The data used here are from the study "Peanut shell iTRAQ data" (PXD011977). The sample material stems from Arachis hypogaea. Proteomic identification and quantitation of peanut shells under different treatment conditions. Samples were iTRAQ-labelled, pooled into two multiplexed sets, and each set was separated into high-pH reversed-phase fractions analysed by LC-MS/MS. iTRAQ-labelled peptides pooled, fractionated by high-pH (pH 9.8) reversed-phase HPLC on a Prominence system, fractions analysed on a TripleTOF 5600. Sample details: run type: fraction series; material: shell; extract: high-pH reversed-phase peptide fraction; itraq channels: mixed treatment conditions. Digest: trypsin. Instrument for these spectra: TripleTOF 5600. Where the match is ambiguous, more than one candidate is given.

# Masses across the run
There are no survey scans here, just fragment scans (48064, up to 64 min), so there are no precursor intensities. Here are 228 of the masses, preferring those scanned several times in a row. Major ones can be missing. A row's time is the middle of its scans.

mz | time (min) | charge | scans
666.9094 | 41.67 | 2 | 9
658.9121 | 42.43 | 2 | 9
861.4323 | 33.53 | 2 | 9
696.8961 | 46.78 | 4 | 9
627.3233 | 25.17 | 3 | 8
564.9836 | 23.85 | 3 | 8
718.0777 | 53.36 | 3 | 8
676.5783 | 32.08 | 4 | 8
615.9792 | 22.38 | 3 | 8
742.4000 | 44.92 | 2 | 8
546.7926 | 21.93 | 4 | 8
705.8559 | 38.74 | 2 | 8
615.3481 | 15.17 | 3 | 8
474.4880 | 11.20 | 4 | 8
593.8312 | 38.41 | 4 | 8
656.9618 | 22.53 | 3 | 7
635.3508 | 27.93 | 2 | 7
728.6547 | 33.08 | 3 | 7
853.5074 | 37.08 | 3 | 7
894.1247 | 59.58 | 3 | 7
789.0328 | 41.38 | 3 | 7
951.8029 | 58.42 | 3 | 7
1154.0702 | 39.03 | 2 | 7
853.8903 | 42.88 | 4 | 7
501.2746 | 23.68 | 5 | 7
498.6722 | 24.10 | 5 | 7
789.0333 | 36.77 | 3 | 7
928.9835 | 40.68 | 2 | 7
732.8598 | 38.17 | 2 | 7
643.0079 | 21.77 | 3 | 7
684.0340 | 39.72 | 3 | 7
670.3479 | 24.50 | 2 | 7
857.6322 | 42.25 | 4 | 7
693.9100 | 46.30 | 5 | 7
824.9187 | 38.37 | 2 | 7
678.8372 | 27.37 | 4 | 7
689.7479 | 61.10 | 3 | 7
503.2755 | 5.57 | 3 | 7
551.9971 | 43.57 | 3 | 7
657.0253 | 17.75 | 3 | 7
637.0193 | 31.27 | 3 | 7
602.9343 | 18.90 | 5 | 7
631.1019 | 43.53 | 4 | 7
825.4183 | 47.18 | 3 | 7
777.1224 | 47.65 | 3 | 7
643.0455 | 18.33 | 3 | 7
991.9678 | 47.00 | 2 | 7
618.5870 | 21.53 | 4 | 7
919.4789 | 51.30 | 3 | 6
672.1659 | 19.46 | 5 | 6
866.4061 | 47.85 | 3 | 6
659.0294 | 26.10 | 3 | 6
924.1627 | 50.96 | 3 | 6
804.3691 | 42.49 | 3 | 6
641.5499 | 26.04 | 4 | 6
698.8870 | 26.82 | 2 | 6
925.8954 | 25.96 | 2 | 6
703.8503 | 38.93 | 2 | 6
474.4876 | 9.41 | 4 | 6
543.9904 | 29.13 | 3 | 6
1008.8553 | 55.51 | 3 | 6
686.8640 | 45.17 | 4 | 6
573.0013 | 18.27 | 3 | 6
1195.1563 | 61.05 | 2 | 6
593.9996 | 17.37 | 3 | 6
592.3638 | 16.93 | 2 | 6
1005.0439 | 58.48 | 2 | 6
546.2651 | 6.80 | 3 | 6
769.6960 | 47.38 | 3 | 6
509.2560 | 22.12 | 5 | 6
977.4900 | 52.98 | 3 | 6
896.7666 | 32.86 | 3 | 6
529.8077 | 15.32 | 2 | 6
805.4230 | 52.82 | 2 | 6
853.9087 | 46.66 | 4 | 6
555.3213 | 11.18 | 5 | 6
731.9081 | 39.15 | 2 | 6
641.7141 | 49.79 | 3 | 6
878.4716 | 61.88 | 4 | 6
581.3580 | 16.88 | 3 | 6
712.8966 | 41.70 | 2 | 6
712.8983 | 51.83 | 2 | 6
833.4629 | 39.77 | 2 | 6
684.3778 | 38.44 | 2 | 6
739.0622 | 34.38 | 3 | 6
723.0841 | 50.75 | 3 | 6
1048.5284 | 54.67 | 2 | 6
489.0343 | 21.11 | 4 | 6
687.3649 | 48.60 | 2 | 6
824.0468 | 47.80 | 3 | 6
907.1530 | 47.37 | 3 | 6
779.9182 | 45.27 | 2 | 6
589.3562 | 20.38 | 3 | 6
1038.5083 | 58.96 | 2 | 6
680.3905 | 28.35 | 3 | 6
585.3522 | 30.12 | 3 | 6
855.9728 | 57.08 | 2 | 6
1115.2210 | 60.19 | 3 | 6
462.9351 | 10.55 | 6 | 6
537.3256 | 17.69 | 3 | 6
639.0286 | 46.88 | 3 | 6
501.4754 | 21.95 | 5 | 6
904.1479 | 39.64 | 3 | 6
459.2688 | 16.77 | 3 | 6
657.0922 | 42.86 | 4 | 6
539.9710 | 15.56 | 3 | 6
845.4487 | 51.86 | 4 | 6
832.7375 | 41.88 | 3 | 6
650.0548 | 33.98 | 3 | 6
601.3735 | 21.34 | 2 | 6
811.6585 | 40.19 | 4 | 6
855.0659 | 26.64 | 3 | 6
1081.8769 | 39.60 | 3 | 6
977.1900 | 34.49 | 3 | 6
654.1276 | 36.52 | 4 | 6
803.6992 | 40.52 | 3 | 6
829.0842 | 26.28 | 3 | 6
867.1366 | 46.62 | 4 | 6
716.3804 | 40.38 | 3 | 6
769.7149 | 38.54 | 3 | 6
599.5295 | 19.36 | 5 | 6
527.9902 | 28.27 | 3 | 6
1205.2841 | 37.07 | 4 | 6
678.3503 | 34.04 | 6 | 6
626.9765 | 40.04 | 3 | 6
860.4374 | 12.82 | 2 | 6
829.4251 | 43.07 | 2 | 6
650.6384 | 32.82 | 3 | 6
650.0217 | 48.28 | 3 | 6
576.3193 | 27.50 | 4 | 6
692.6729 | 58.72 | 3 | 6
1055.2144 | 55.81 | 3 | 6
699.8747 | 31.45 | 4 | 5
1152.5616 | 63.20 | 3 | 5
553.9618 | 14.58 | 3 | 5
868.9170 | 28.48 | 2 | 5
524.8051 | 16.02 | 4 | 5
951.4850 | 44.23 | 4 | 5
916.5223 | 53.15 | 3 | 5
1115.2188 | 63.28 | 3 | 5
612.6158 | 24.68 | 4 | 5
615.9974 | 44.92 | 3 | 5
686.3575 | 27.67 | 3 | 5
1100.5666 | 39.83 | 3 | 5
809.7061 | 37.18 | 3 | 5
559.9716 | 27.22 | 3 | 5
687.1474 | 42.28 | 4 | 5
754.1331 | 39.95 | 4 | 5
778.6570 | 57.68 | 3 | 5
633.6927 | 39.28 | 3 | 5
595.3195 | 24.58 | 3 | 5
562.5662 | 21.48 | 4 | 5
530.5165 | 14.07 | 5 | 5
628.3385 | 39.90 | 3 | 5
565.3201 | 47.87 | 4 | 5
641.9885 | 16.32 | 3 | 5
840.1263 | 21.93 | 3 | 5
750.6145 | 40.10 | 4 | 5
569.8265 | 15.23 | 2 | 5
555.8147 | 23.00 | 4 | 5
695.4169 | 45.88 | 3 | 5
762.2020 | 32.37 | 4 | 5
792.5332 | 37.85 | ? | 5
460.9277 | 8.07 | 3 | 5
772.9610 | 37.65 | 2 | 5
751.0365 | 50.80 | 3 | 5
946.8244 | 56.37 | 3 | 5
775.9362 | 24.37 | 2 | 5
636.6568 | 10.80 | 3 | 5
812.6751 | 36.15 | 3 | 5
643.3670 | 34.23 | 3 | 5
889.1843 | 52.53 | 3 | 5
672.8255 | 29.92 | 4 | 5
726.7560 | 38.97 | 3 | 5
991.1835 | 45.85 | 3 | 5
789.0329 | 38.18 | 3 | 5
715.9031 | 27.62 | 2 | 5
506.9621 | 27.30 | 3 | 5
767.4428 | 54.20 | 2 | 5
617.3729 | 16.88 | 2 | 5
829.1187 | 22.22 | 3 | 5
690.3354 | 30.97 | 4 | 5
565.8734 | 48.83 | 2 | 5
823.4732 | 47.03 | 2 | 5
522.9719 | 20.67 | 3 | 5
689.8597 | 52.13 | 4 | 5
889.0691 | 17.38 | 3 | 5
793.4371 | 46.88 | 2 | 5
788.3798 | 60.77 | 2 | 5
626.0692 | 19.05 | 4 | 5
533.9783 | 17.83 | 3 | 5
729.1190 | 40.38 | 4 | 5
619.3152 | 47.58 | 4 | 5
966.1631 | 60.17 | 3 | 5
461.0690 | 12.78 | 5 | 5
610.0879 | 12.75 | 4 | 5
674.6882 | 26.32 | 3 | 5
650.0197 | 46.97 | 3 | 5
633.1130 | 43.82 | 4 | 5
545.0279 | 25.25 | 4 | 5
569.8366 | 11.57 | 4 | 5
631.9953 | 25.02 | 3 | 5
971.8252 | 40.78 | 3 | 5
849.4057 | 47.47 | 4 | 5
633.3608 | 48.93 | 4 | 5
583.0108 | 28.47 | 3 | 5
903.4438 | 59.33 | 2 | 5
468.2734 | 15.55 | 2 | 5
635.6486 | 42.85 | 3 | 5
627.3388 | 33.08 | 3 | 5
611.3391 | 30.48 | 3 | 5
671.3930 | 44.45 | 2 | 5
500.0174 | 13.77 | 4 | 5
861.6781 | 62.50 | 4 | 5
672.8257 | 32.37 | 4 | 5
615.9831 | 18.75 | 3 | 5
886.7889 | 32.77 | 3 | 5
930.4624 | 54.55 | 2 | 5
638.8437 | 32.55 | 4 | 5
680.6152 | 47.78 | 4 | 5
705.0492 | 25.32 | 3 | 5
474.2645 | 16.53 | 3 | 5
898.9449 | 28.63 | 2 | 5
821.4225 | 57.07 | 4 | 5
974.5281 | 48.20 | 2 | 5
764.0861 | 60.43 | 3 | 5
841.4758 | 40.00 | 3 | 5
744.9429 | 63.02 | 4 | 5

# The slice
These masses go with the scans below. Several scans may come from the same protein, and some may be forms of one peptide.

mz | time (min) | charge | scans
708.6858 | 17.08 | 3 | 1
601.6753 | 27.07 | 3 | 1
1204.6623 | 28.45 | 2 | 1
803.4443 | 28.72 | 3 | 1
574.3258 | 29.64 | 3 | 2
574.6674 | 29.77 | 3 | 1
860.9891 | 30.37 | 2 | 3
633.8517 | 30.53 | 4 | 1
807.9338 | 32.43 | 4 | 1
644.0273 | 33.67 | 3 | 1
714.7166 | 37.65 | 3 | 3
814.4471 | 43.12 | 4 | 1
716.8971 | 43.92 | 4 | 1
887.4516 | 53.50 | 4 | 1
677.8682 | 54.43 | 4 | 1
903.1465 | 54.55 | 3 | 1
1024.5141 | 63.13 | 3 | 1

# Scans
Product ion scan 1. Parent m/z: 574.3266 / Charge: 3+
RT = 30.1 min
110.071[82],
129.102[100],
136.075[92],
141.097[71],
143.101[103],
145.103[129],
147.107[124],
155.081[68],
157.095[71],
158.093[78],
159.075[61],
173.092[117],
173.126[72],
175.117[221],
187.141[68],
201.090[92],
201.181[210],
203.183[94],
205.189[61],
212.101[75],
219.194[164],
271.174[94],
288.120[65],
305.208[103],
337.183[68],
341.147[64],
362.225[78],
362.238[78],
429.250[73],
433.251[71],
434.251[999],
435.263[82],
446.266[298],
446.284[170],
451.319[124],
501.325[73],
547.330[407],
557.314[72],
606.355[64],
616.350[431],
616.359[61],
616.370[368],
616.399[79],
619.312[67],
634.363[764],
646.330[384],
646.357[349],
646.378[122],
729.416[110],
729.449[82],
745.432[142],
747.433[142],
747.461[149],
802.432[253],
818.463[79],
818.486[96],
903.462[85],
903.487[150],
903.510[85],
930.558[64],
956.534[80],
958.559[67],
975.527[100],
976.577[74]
Identified fragments: 175.117 y1 +R | 446.266 y4 +GTI | 646.357 y6 +AE | 745.432 y7 +V | 802.432 y8 +G | 903.487 y9 +T | 434.251 b1 +[+304.2054]-E | 547.330 b2 +I | 634.363 b3 +S | 747.461 b4 +L | 818.486 b5 +A | 976.577 b7 +TG | 158.093 y1-NH3 | 271.174 y2-NH3 | 429.250 y4-NH3 | 557.314 y5-H2O | 956.534 y10-H2O | 616.359 b3-H2O | 729.449 b4-H2O | 958.559 b7-H2O | 129.102 internal GV-CO | 155.081 internal AT-H2O | 157.095 internal GV | 159.075 internal TG | 173.092 internal AT | 305.208 whole tag
Candidates, best first:
1. [+304.2054]-EISLATGVAEGTIR, confident
Protein: TFIIB-type domain-containing protein (Ahy_A06g026804, A0A445CLT4)

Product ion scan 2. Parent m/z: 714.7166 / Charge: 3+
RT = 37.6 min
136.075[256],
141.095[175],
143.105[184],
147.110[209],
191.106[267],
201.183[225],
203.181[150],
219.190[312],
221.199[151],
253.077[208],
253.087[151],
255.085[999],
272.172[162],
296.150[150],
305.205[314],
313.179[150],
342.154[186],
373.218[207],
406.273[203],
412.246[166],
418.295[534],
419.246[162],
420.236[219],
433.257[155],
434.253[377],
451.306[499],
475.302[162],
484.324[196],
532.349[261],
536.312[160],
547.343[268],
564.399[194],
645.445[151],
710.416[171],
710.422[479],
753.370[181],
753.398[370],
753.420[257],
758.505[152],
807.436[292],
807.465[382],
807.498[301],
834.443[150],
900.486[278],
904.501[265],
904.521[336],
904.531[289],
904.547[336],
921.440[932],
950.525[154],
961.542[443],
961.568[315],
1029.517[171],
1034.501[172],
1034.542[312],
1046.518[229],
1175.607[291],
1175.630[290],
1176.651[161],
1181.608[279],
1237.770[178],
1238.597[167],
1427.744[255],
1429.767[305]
Identified fragments: 272.172 y2 +PR | 484.324 y4 +IV | 710.422 y6 +PE | 807.465 y7 +P | 904.521 y8 +P | 961.542 y9 +G | 434.253 b1 +[+304.2054]-E | 547.343 b2 +L | 921.440 b6 | 1034.542 b7 +I | 1181.608 b8 +F | 1238.597 b9 +G
Candidates, best first:
1. [+304.2054]-ELSGN[+0.9840]DIFGPPPEIVPR, probable
Protein: DUF4057 domain-containing protein (Ahy_A10g050278, A0A445B915)

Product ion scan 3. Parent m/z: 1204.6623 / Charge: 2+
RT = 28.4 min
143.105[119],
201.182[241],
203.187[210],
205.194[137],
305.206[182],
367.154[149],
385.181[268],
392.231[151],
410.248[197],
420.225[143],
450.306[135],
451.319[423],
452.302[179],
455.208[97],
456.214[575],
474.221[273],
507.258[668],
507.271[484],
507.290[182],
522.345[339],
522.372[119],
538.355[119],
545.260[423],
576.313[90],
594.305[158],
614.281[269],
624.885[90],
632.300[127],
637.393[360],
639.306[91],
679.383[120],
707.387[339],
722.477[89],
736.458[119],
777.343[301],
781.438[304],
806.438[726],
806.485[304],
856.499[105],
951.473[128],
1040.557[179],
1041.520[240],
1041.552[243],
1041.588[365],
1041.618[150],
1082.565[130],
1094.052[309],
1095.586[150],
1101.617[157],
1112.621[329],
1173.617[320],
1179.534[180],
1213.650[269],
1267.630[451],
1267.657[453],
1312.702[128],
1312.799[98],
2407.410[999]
Identified fragments: 451.319 y1 +K[+304.2054] | 637.393 y3 +DA | 736.458 y4 +V | 1101.617 y7 +HEV | 507.271 b2 +[+304.2054]-SN[+0.9840] | 594.305 b3 +S | 707.387 b4 +L
Candidates, best first:
1. [+304.2054]-SN[+0.9840]SLVPYQLHEVVDAK[+304.2054], confident
Protein: Cysteine proteinase inhibitor (Ahy_A08g040602, A0A445C0E0)

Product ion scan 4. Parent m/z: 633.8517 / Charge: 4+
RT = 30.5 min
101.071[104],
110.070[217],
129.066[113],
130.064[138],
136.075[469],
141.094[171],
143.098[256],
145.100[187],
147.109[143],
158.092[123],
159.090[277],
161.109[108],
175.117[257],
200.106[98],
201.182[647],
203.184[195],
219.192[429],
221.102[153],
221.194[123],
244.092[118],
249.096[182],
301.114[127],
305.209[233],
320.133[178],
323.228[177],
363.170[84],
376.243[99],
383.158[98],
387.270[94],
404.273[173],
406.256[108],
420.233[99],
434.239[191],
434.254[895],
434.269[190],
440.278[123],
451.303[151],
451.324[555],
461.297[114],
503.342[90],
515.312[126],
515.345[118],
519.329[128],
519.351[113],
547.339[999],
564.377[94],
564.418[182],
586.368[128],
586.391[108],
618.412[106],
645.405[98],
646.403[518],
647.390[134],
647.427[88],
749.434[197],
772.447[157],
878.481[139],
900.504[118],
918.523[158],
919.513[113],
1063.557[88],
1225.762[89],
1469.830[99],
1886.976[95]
Identified fragments: 175.117 y1 +R | 387.270 y3 +VL | 586.368 y5 +AQ | 749.434 y6 +Y | 878.481 y7 +E | 1063.557 y9 +GQ | 1886.976 y13 | 434.254 b1 +[+304.2054]-E | 547.339 b2 +L | 646.403 b3 +V | 1225.762 b5 +FK[+304.2054] | 1469.830 b7 +ED | 158.092 y1-NH3 | 406.256 a1 | 519.351 a2 | 618.412 a3 | 301.114 internal DGQ | 101.071 Q immonium | 136.075 Y immonium | 305.209 whole tag
Candidates, best first:
1. [+304.2054]-ELVFK[+304.2054]EDGQEYAQVLR, confident
Protein: Eukaryotic translation initiation factor 4C (Ahy_A06g027631, A0A445CP78)

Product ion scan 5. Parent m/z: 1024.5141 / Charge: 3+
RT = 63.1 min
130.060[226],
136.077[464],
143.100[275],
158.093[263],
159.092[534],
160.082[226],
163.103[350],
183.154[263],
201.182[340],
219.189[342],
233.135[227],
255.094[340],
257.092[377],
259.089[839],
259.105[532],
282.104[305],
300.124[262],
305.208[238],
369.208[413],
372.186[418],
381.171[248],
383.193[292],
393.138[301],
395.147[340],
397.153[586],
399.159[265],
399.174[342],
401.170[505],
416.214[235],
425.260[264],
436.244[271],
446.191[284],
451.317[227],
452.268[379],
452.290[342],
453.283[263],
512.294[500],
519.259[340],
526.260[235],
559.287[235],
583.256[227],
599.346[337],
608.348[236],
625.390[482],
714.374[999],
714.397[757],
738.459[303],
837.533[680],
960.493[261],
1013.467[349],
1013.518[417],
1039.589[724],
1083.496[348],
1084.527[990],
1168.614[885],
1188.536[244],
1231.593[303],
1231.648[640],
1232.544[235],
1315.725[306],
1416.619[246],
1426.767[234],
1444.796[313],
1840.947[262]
Identified fragments: 425.260 y3 +HLR | 512.294 y4 +S | 625.390 y5 +L | 738.459 y6 +L | 837.533 y7 +V | 1039.589 y9 +SD | 1168.614 y10 +E | 1315.725 y11 +F | 1840.947 y15 | 599.346 b2 +[+304.2054]-FF | 714.374 b3 +D | 1084.527 b7 | 1231.593 b8 +F | 158.093 y1-NH3 | 608.348 y5-NH3 | 159.092 W immonium
Candidates, best first:
1. [+304.2054]-FFDPSDAFPLWEFESDVLLSHLR, confident
Protein: SHSP domain-containing protein (Ahy_B08g093129, A0A444Y5B8)

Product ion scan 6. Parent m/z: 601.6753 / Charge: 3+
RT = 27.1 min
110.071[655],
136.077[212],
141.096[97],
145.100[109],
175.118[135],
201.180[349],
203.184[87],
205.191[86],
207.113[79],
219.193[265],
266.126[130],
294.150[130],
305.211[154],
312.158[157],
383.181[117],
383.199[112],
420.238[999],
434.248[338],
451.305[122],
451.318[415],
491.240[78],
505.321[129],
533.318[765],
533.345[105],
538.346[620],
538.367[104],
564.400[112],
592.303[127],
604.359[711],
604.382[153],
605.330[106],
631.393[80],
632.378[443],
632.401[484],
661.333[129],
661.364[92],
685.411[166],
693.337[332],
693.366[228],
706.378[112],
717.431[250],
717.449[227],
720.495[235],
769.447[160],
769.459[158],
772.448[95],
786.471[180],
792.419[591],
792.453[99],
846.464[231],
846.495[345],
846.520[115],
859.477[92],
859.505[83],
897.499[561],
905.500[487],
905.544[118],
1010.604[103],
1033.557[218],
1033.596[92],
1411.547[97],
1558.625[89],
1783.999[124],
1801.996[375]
Identified fragments: 175.118 y1 +R | 592.303 y6 | 792.419 y8 +VT | 905.500 y9 +I | 1033.557 y10 +Q | 420.238 b1 +[+304.2054]-D | 533.318 b2 +I | 769.447 b4 +VH | 897.499 b5 +Q | 1010.604 b6 +I | 505.321 a2 | 1801.996 prec | 110.071 H immonium | 305.211 whole tag
Candidates, best first:
1. [+304.2054]-DIVHQIVTSAASTR at M+1, confident
Protein: THUMP domain-containing protein (Ahy_A05g024750, A0A445D7C4)

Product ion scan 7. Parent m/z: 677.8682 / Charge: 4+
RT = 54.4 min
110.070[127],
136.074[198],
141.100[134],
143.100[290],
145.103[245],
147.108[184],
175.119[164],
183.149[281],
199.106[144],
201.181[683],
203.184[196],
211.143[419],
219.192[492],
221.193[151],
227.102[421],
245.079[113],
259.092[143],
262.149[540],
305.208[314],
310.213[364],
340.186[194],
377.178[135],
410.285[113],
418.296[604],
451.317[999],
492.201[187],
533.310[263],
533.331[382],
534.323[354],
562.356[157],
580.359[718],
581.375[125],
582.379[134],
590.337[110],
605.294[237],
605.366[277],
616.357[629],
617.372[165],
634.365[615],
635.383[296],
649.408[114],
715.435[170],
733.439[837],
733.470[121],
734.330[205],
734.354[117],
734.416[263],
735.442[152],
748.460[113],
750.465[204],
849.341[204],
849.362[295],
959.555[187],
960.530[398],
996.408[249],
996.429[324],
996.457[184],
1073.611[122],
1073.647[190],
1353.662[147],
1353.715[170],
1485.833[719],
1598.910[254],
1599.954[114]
Identified fragments: 175.119 y1 +R | 262.149 y2 +S | 377.178 y3 +D | 492.201 y4 +D | 605.294 y5 +L | 734.330 y6 +E | 849.362 y7 +D | 996.429 y8 +F | 418.296 b1 +[+304.2054]-I | 605.366 b5++ | 1485.833 b7 +FE | 1598.910 b8 +L | 734.416 b7-H2O++
Candidates, best first:
1. [+304.2054]-ITK[+304.2054]EEFELIFDELDDSR at M+1, probable
Protein: EF-hand domain-containing protein (Ahy_B08g093496, A0A444Y688)

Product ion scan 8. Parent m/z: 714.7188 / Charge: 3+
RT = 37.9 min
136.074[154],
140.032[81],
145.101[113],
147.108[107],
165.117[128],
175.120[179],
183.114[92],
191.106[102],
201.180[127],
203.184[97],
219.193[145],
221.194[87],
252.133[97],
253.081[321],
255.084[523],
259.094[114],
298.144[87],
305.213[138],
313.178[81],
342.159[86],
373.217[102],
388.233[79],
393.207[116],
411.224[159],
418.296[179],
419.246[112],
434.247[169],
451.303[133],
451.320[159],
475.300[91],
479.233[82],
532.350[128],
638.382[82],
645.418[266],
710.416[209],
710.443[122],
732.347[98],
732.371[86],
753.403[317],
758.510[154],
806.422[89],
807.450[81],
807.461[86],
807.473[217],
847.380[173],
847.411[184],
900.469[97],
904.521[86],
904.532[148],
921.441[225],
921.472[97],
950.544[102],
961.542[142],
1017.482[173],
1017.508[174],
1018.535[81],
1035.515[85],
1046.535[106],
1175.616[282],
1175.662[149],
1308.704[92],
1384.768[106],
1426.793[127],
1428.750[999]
Same precursor as scan 2 and at about the same time. Shared peaks include that scan's b1, b6, y6, y7, y8 and y9.
Identified fragments: 175.120 y1 +R | 710.416 y6 | 807.473 y7 +P | 904.521 y8 +P | 961.542 y9 +G | 434.247 b1 +[+304.2054]-E | 806.422 b5 | 921.441 b6 +D | 1017.508 b7-NH3 | 305.213 whole tag
Candidates, best first:
1. [+304.2054]-ELSGN[+0.9840]DIFGPPPEIVPR, probable
Protein: DUF4057 domain-containing protein (Ahy_A10g050278, A0A445B915)

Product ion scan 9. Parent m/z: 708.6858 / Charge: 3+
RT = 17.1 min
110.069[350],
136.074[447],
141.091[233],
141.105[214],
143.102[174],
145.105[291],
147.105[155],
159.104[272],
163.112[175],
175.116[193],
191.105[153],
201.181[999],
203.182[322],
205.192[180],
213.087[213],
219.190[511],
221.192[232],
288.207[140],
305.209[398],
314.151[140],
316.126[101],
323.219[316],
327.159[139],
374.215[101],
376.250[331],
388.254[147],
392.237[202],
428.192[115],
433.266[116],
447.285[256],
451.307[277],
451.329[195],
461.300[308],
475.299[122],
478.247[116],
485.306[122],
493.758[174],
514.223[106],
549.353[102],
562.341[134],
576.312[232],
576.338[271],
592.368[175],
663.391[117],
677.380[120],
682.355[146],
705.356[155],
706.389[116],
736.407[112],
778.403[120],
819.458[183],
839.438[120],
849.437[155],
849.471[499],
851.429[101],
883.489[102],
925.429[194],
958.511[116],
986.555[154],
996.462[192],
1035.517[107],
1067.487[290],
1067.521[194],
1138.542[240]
Identified fragments: 175.116 y1 +R | 478.247 y4 +TAM | 925.429 y8 | 996.462 y9 +A | 1067.487 y10 +A | 1138.542 y11 +A | 392.237 b1 +[+304.2054]-S | 592.368 b3 +SL | 663.391 b4 +A | 849.471 b6 +AD | 493.758 b7++ +H | 110.069 H immonium
Candidates, best first:
1. [+304.2054]-SSLAADHAAAGNFETAMR, confident
Protein: Coatomer subunit alpha (Ahy_A09g042704, A0A445BGN3)

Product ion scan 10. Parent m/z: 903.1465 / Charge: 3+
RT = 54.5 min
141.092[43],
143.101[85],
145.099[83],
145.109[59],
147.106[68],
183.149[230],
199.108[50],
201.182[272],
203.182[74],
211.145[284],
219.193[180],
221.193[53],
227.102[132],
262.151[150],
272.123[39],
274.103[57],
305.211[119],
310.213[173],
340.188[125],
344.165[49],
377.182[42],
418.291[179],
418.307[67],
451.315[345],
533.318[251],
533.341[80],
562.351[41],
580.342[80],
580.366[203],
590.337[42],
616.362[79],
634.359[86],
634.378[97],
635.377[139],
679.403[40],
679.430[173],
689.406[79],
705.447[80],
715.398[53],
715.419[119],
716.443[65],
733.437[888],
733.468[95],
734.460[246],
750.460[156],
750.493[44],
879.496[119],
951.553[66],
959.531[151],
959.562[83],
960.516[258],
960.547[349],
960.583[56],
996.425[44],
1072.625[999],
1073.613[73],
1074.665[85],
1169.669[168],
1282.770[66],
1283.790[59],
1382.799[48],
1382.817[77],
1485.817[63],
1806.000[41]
Identified fragments: 262.151 y2 +SR | 377.182 y3 +D | 996.425 y8 | 418.291 b1 +[+304.2054]-I | 1485.817 b7 | 305.211 whole tag
Candidates, best first:
1. [+304.2054]-ITK[+304.2054]EEFELIFDELDDSR, probable
Protein: EF-hand domain-containing protein (Ahy_B08g093496, A0A444Y688)
Looks chimeric with: [+304.2054]-IDTVPELPLVVSDAAEAVEK[+304.2054] (3+), giving 451.315 y1 | 533.318 b2 | 679.430 y3 | 733.437 b4 | 750.460 y4 | 959.531 b6 | 1169.669 b8

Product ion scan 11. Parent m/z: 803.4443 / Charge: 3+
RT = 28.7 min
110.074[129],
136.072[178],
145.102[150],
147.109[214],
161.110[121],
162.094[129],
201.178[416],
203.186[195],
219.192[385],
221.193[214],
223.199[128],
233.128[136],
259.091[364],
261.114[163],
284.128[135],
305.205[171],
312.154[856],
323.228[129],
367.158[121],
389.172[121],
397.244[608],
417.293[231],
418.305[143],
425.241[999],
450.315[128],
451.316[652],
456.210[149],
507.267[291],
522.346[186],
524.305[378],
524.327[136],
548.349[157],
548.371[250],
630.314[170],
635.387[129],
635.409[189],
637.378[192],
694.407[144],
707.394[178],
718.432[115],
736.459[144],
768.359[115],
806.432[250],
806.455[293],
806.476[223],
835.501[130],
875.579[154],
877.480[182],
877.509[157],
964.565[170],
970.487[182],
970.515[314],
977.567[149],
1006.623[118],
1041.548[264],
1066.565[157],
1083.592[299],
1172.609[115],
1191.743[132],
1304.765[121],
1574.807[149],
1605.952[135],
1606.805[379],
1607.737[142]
The same neutral mass as scan 3, in a different charge state and at about the same time. Recurring here: scan 3's b2, b4, y1, y3 and y4.
Identified fragments: 451.316 y1 +K[+304.2054] | 522.346 y2 +A | 637.378 y3 +D | 736.459 y4 +V | 964.565 y6 +EV | 507.267 b2 +[+304.2054]-SN[+0.9840] | 707.394 b4 +SL | 806.455 b5 +V | 1066.565 b7 +PY | 718.432 y4-H2O | 1083.592 y7-H2O | 877.480 b13-H2O++ | 970.515 b15-H2O++ | 397.244 internal SLVP | 768.359 internal PYQLHE | 110.074 H immonium
Candidates, best first:
1. [+304.2054]-SN[+0.9840]SLVPYQLHEVVDAK[+304.2054], confident
Protein: Cysteine proteinase inhibitor (Ahy_A08g040602, A0A445C0E0)

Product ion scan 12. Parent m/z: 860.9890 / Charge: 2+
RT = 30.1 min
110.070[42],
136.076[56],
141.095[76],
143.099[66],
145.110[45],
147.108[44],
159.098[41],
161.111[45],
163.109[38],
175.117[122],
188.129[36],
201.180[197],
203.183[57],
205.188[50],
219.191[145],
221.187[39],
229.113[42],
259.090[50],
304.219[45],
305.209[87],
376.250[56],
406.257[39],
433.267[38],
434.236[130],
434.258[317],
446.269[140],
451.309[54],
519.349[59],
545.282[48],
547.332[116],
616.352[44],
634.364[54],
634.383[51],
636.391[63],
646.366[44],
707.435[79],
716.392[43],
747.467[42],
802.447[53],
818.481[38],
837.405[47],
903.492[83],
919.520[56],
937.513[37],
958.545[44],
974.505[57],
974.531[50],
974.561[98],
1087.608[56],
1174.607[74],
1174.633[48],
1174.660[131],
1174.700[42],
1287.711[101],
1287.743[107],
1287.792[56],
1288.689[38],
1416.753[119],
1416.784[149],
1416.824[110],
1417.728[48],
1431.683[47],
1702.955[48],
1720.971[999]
The same neutral mass as scan 1, at another charge and at about the same time. The peaks in common include that scan's b2, b3, b4, b5, y1, y4, y8 and y9.
Identified fragments: 175.117 y1 +R | 446.269 y4 +GTI | 802.447 y8 | 903.492 y9 +T | 974.531 y10 +A | 1087.608 y11 +L | 1174.633 y12 +S | 1287.711 y13 +I | 434.258 b1 +[+304.2054]-E | 547.332 b2 +I | 634.364 b3 +S | 747.467 b4 +L | 818.481 b5 +A | 919.520 b6 +T | 616.352 b3-H2O | 958.545 b7-H2O | 406.257 a1 | 519.349 a2 | 1720.971 prec | 305.209 whole tag
Candidates, best first:
1. [+304.2054]-EISLATGVAEGTIR, confident
Protein: TFIIB-type domain-containing protein (Ahy_A06g026804, A0A445CLT4)

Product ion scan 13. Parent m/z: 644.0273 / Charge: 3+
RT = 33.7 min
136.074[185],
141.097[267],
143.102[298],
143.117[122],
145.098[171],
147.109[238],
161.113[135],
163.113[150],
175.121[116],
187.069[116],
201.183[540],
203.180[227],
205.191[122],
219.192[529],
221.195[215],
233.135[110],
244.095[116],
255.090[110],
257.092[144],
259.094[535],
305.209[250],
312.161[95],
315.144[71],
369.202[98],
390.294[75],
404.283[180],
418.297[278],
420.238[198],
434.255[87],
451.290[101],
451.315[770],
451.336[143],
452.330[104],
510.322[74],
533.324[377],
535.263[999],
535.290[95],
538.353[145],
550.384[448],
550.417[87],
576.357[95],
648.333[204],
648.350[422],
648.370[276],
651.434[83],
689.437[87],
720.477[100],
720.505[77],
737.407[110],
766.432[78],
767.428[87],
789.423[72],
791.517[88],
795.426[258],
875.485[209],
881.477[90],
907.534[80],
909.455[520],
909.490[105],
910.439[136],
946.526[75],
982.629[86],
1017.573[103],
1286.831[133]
Identified fragments: 451.315 y1 +K[+304.2054] | 538.353 y2 +S | 651.434 y3 +L | 418.297 b1 +[+304.2054]-L | 533.324 b2 +D | 875.485 b5 +LND | 946.526 b6 +A
Candidates, best first:
1. [+304.2054]-LDLNDAAFDLSK[+304.2054], confident
Protein: Uncharacterized protein (Ahy_A09g043980, A0A445BJD8)

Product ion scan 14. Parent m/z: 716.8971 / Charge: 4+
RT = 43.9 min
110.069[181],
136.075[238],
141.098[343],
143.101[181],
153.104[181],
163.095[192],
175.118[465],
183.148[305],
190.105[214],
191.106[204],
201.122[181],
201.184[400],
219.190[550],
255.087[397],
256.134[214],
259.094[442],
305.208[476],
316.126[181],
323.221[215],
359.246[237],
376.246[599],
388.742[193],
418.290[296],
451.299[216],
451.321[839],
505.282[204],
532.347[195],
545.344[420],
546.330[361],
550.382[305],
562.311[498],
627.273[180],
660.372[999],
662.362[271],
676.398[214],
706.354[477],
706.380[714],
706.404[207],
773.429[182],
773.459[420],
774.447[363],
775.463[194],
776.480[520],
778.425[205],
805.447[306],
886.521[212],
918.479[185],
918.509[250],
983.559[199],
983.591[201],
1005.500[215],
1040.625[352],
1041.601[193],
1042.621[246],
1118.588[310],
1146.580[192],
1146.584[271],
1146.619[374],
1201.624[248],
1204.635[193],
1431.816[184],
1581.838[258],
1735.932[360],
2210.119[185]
Identified fragments: 451.321 y1 +K[+304.2054] | 550.382 y2 +V | 776.480 y4 +PE | 388.742 y4++ | 562.311 b2 +[+304.2054]-EQ | 1146.619 b8
Candidates, best first:
1. [+304.2054]-EQLLGSVDINSVGETLEPEVK[+304.2054], probable
Protein: Rho GDP-dissociation inhibitor (Ahy_A04g021128, A0A445DJH0)

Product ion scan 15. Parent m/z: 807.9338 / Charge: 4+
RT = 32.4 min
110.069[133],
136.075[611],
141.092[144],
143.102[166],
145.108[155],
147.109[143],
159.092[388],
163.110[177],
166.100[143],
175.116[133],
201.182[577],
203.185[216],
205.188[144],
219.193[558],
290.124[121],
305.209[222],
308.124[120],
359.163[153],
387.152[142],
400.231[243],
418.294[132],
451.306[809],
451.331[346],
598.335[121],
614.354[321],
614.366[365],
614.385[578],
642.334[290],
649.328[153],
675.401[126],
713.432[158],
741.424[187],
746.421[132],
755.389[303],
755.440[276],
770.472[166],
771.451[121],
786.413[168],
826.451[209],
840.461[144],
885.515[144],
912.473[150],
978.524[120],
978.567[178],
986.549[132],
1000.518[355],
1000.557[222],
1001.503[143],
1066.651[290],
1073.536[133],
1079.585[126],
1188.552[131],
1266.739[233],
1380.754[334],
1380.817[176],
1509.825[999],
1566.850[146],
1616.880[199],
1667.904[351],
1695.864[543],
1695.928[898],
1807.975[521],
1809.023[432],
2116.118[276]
Identified fragments: 614.385 y2 +YK[+304.2054] | 770.472 y4 +GV | 885.515 y5 +N[+0.9840] | 1000.518 y6 +N[+0.9840] | 1066.651 b4 | 1266.739 b6 +EA | 1380.817 b7 +N | 1509.825 b8 +E | 1695.928 b9 +W | 1809.023 b10 +I | 986.549 b11++ +Y | 2116.118 b13 +SG | 1073.536 y16-NH3++ | 746.421 b8-H2O++ | 308.124 internal YSG | 387.152 internal N[+0.9840]N[+0.9840]GV | 136.075 Y immonium | 159.092 W immonium
Candidates, best first:
1. [+304.2054]-TK[+304.2054]IDEANEWIYSGIN[+0.9840]N[+0.9840]GVYK[+304.2054], probable
2. [+304.2054]-TK[+304.2054]IDEANEWIYSGINN[+0.9840]GVYK[+304.2054] at M+1, unlikely
Deamidation and a 13C precursor both add about 1 Da.
Protein: GST C-terminal domain-containing protein (Ahy_B04g070758, A0A444ZJ26)

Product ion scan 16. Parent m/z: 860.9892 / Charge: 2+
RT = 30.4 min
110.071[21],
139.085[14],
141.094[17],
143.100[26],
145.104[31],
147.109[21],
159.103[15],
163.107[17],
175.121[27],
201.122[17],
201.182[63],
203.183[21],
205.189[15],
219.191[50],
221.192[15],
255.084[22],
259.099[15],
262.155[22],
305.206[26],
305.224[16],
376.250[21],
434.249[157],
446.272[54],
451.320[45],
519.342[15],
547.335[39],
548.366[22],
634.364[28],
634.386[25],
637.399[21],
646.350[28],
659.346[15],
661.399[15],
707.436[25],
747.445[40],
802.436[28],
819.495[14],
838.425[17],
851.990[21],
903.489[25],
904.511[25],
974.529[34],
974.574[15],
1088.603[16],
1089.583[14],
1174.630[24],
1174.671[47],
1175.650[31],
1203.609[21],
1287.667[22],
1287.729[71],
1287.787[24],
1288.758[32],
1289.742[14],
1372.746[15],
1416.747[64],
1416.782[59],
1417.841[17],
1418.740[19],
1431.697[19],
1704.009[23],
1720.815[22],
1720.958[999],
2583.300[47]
The same precursor as scan 12 and at about the same time. The peaks in common include that scan's b3, y1, y4, y8, y9, y10, y12 and y13.
Identified fragments: 175.121 y1 +R | 446.272 y4 +GTI | 646.350 y6 +AE | 802.436 y8 +GV | 903.489 y9 +T | 974.529 y10 +A | 1174.630 y12 +SL | 1287.729 y13 +I | 434.249 b1 +[+304.2054]-E | 547.335 b2 +I | 634.364 b3 +S | 747.445 b4 +L | 519.342 a2 | 851.990 prec-H2O++ | 1720.958 prec
Candidates, best first:
1. [+304.2054]-EISLATGVAEGTIR, confident
Protein: TFIIB-type domain-containing protein (Ahy_A06g026804, A0A445CLT4)

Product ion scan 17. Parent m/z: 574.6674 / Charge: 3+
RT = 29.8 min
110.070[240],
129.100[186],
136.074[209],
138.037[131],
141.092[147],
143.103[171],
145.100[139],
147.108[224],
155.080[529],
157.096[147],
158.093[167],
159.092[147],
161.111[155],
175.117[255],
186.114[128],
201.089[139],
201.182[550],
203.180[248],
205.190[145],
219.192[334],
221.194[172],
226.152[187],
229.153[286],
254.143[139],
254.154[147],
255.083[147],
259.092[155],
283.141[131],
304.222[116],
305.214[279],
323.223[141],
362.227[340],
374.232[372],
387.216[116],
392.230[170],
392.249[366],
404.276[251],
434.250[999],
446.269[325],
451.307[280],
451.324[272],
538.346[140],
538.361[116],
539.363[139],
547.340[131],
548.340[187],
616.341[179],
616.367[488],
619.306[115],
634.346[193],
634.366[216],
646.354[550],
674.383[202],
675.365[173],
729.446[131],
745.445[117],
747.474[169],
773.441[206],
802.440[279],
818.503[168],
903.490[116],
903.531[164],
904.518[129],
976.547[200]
Identified fragments: 175.117 y1 +R | 446.269 y4 +GTI | 646.354 y6 +AE | 802.440 y8 +GV | 903.490 y9 +T | 434.250 b1 +[+304.2054]-E | 547.340 b2 +I | 634.366 b3 +S | 818.503 b5 +LA | 976.547 b7 +TG | 158.093 y1-NH3 | 616.367 b3-H2O | 729.446 b4-H2O | 305.214 whole tag | 548.340 b2 isotope
Candidates, best first:
1. [+304.2054]-EISLATGVAEGTIR at M+1, confident
Protein: TFIIB-type domain-containing protein (Ahy_A06g026804, A0A445CLT4)

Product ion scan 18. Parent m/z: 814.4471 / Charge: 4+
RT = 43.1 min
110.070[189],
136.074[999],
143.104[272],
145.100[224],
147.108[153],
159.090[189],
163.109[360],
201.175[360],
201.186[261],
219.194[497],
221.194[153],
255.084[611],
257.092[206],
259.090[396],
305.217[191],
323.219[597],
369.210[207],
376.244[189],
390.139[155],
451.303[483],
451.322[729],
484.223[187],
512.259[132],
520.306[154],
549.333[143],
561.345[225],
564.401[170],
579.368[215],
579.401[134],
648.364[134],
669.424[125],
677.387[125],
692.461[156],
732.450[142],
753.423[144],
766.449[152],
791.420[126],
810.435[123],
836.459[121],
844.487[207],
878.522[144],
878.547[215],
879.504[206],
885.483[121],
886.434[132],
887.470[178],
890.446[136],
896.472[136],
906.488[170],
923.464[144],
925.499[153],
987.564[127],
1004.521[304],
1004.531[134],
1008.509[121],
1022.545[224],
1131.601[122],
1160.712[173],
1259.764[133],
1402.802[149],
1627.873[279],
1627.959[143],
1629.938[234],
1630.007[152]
Identified fragments: 451.322 y1 +K[+304.2054] | 579.368 y2 +Q | 692.461 y3 +I | 878.547 y4 +W | 844.487 y12++ | 376.244 b1 +[+304.2054]-A | 648.364 b4 +ANS | 923.464 b7 +TSS | 1022.545 b8 +V | 1004.531 b8-H2O | 159.090 W immonium
Candidates, best first:
1. [+304.2054]-AANSTSSVFVTPTPGMPVSQIWIQK[+304.2054], probable
Protein: Coatomer subunit alpha (Ahy_A09g042704, A0A445BGN3)

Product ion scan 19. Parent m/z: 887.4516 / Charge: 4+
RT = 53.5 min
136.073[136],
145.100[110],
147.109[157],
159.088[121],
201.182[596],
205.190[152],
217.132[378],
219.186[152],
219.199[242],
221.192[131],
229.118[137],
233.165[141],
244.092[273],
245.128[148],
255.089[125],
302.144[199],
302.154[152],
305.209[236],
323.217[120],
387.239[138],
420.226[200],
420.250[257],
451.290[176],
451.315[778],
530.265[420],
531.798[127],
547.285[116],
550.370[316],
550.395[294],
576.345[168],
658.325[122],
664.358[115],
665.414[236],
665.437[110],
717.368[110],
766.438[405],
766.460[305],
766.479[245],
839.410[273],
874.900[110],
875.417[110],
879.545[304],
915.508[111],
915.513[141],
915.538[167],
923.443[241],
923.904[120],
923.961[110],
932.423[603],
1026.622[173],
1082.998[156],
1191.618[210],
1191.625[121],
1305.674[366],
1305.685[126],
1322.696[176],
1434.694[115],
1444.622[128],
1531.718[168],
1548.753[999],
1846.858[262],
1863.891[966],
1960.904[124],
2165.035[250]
Identified fragments: 451.315 y1 +K[+304.2054] | 550.395 y2 +V | 665.414 y3 +D | 766.460 y4 +T | 879.545 y5 +L | 1026.622 y6 +F | 576.345 b2 +[+304.2054]-DR | 915.513 b5 +PLE | 531.798 b6++ +F | 1191.625 b7 +E | 1305.674 b8 +N | 717.368 b9++ +Q | 1548.753 b10 +D | 839.410 b11++ +E | 1863.891 b13 +AD | 932.423 b13++ | 1960.904 b14 +P | 2165.035 b16 +FG | 1082.998 b16++ | 1531.718 b10-NH3 | 1846.858 b13-NH3 | 923.443 b13-H2O++ | 217.132 internal PF-CO | 229.118 internal LD | 244.092 internal EN | 245.128 internal PF | 530.265 internal PFGLD
Candidates, best first:
1. [+304.2054]-DRPLEFENQDEADPFGLDQFLTDVK[+304.2054], confident
Protein: SKI-interacting protein SKIP SNW domain-containing protein (Ahy_B05g074755, A0A444YZQ5)

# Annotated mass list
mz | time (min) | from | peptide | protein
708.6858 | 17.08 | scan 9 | [+304.2054]-SSLAADHAAAGNFETAMR | Coatomer subunit alpha (A0A445BGN3)
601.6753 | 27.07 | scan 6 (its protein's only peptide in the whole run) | [+304.2054]-DIVHQIVTSAASTR at M+1 | THUMP domain-containing protein (A0A445D7C4) (rests on one peptide)
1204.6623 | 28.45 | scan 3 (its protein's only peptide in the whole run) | [+304.2054]-SN[+0.9840]SLVPYQLHEVVDAK[+304.2054] | Cysteine proteinase inhibitor (A0A445C0E0) (rests on one peptide)
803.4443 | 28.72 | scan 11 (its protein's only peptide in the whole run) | [+304.2054]-SN[+0.9840]SLVPYQLHEVVDAK[+304.2054] | Cysteine proteinase inhibitor (A0A445C0E0) (rests on one peptide)
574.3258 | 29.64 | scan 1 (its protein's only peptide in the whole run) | [+304.2054]-EISLATGVAEGTIR | TFIIB-type domain-containing protein (A0A445CLT4) (rests on one peptide)
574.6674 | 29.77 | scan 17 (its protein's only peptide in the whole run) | [+304.2054]-EISLATGVAEGTIR at M+1 | TFIIB-type domain-containing protein (A0A445CLT4) (rests on one peptide)
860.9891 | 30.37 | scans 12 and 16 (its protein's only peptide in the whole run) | [+304.2054]-EISLATGVAEGTIR | TFIIB-type domain-containing protein (A0A445CLT4) (rests on one peptide)
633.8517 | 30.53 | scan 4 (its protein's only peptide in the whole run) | [+304.2054]-ELVFK[+304.2054]EDGQEYAQVLR | Eukaryotic translation initiation factor 4C (A0A445CP78) (rests on one peptide)
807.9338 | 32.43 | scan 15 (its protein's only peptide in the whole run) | [+304.2054]-TK[+304.2054]IDEANEWIYSGIN[+0.9840]N[+0.9840]GVYK[+304.2054] | GST C-terminal domain-containing protein (A0A444ZJ26) (rests on one peptide)
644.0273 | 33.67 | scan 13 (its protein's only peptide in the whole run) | [+304.2054]-LDLNDAAFDLSK[+304.2054] | Uncharacterized protein (A0A445BJD8) (rests on one peptide)
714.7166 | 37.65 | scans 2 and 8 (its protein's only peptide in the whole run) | [+304.2054]-ELSGN[+0.9840]DIFGPPPEIVPR | DUF4057 domain-containing protein (A0A445B915) (rests on one peptide)
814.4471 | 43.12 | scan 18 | [+304.2054]-AANSTSSVFVTPTPGMPVSQIWIQK[+304.2054] | Coatomer subunit alpha (A0A445BGN3)
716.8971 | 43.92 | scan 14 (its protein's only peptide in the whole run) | [+304.2054]-EQLLGSVDINSVGETLEPEVK[+304.2054] | Rho GDP-dissociation inhibitor (A0A445DJH0) (rests on one peptide)
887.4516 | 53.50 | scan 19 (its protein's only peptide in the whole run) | [+304.2054]-DRPLEFENQDEADPFGLDQFLTDVK[+304.2054] | SKI-interacting protein SKIP SNW domain-containing protein (A0A444YZQ5) (rests on one peptide)
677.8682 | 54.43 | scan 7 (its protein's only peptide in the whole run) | [+304.2054]-ITK[+304.2054]EEFELIFDELDDSR at M+1 | EF-hand domain-containing protein (A0A444Y688) (rests on one peptide)
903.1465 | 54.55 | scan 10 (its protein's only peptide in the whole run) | [+304.2054]-ITK[+304.2054]EEFELIFDELDDSR | EF-hand domain-containing protein (A0A444Y688) (rests on one peptide)
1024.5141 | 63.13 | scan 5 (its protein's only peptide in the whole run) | [+304.2054]-FFDPSDAFPLWEFESDVLLSHLR | SHSP domain-containing protein (A0A444Y5B8) (rests on one peptide)

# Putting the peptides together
- Scans 9 and 18: 2 peptides of Coatomer subunit alpha (Ahy_A09g042704, A0A445BGN3). These scans cover residues 893-935 of its 1217 residues.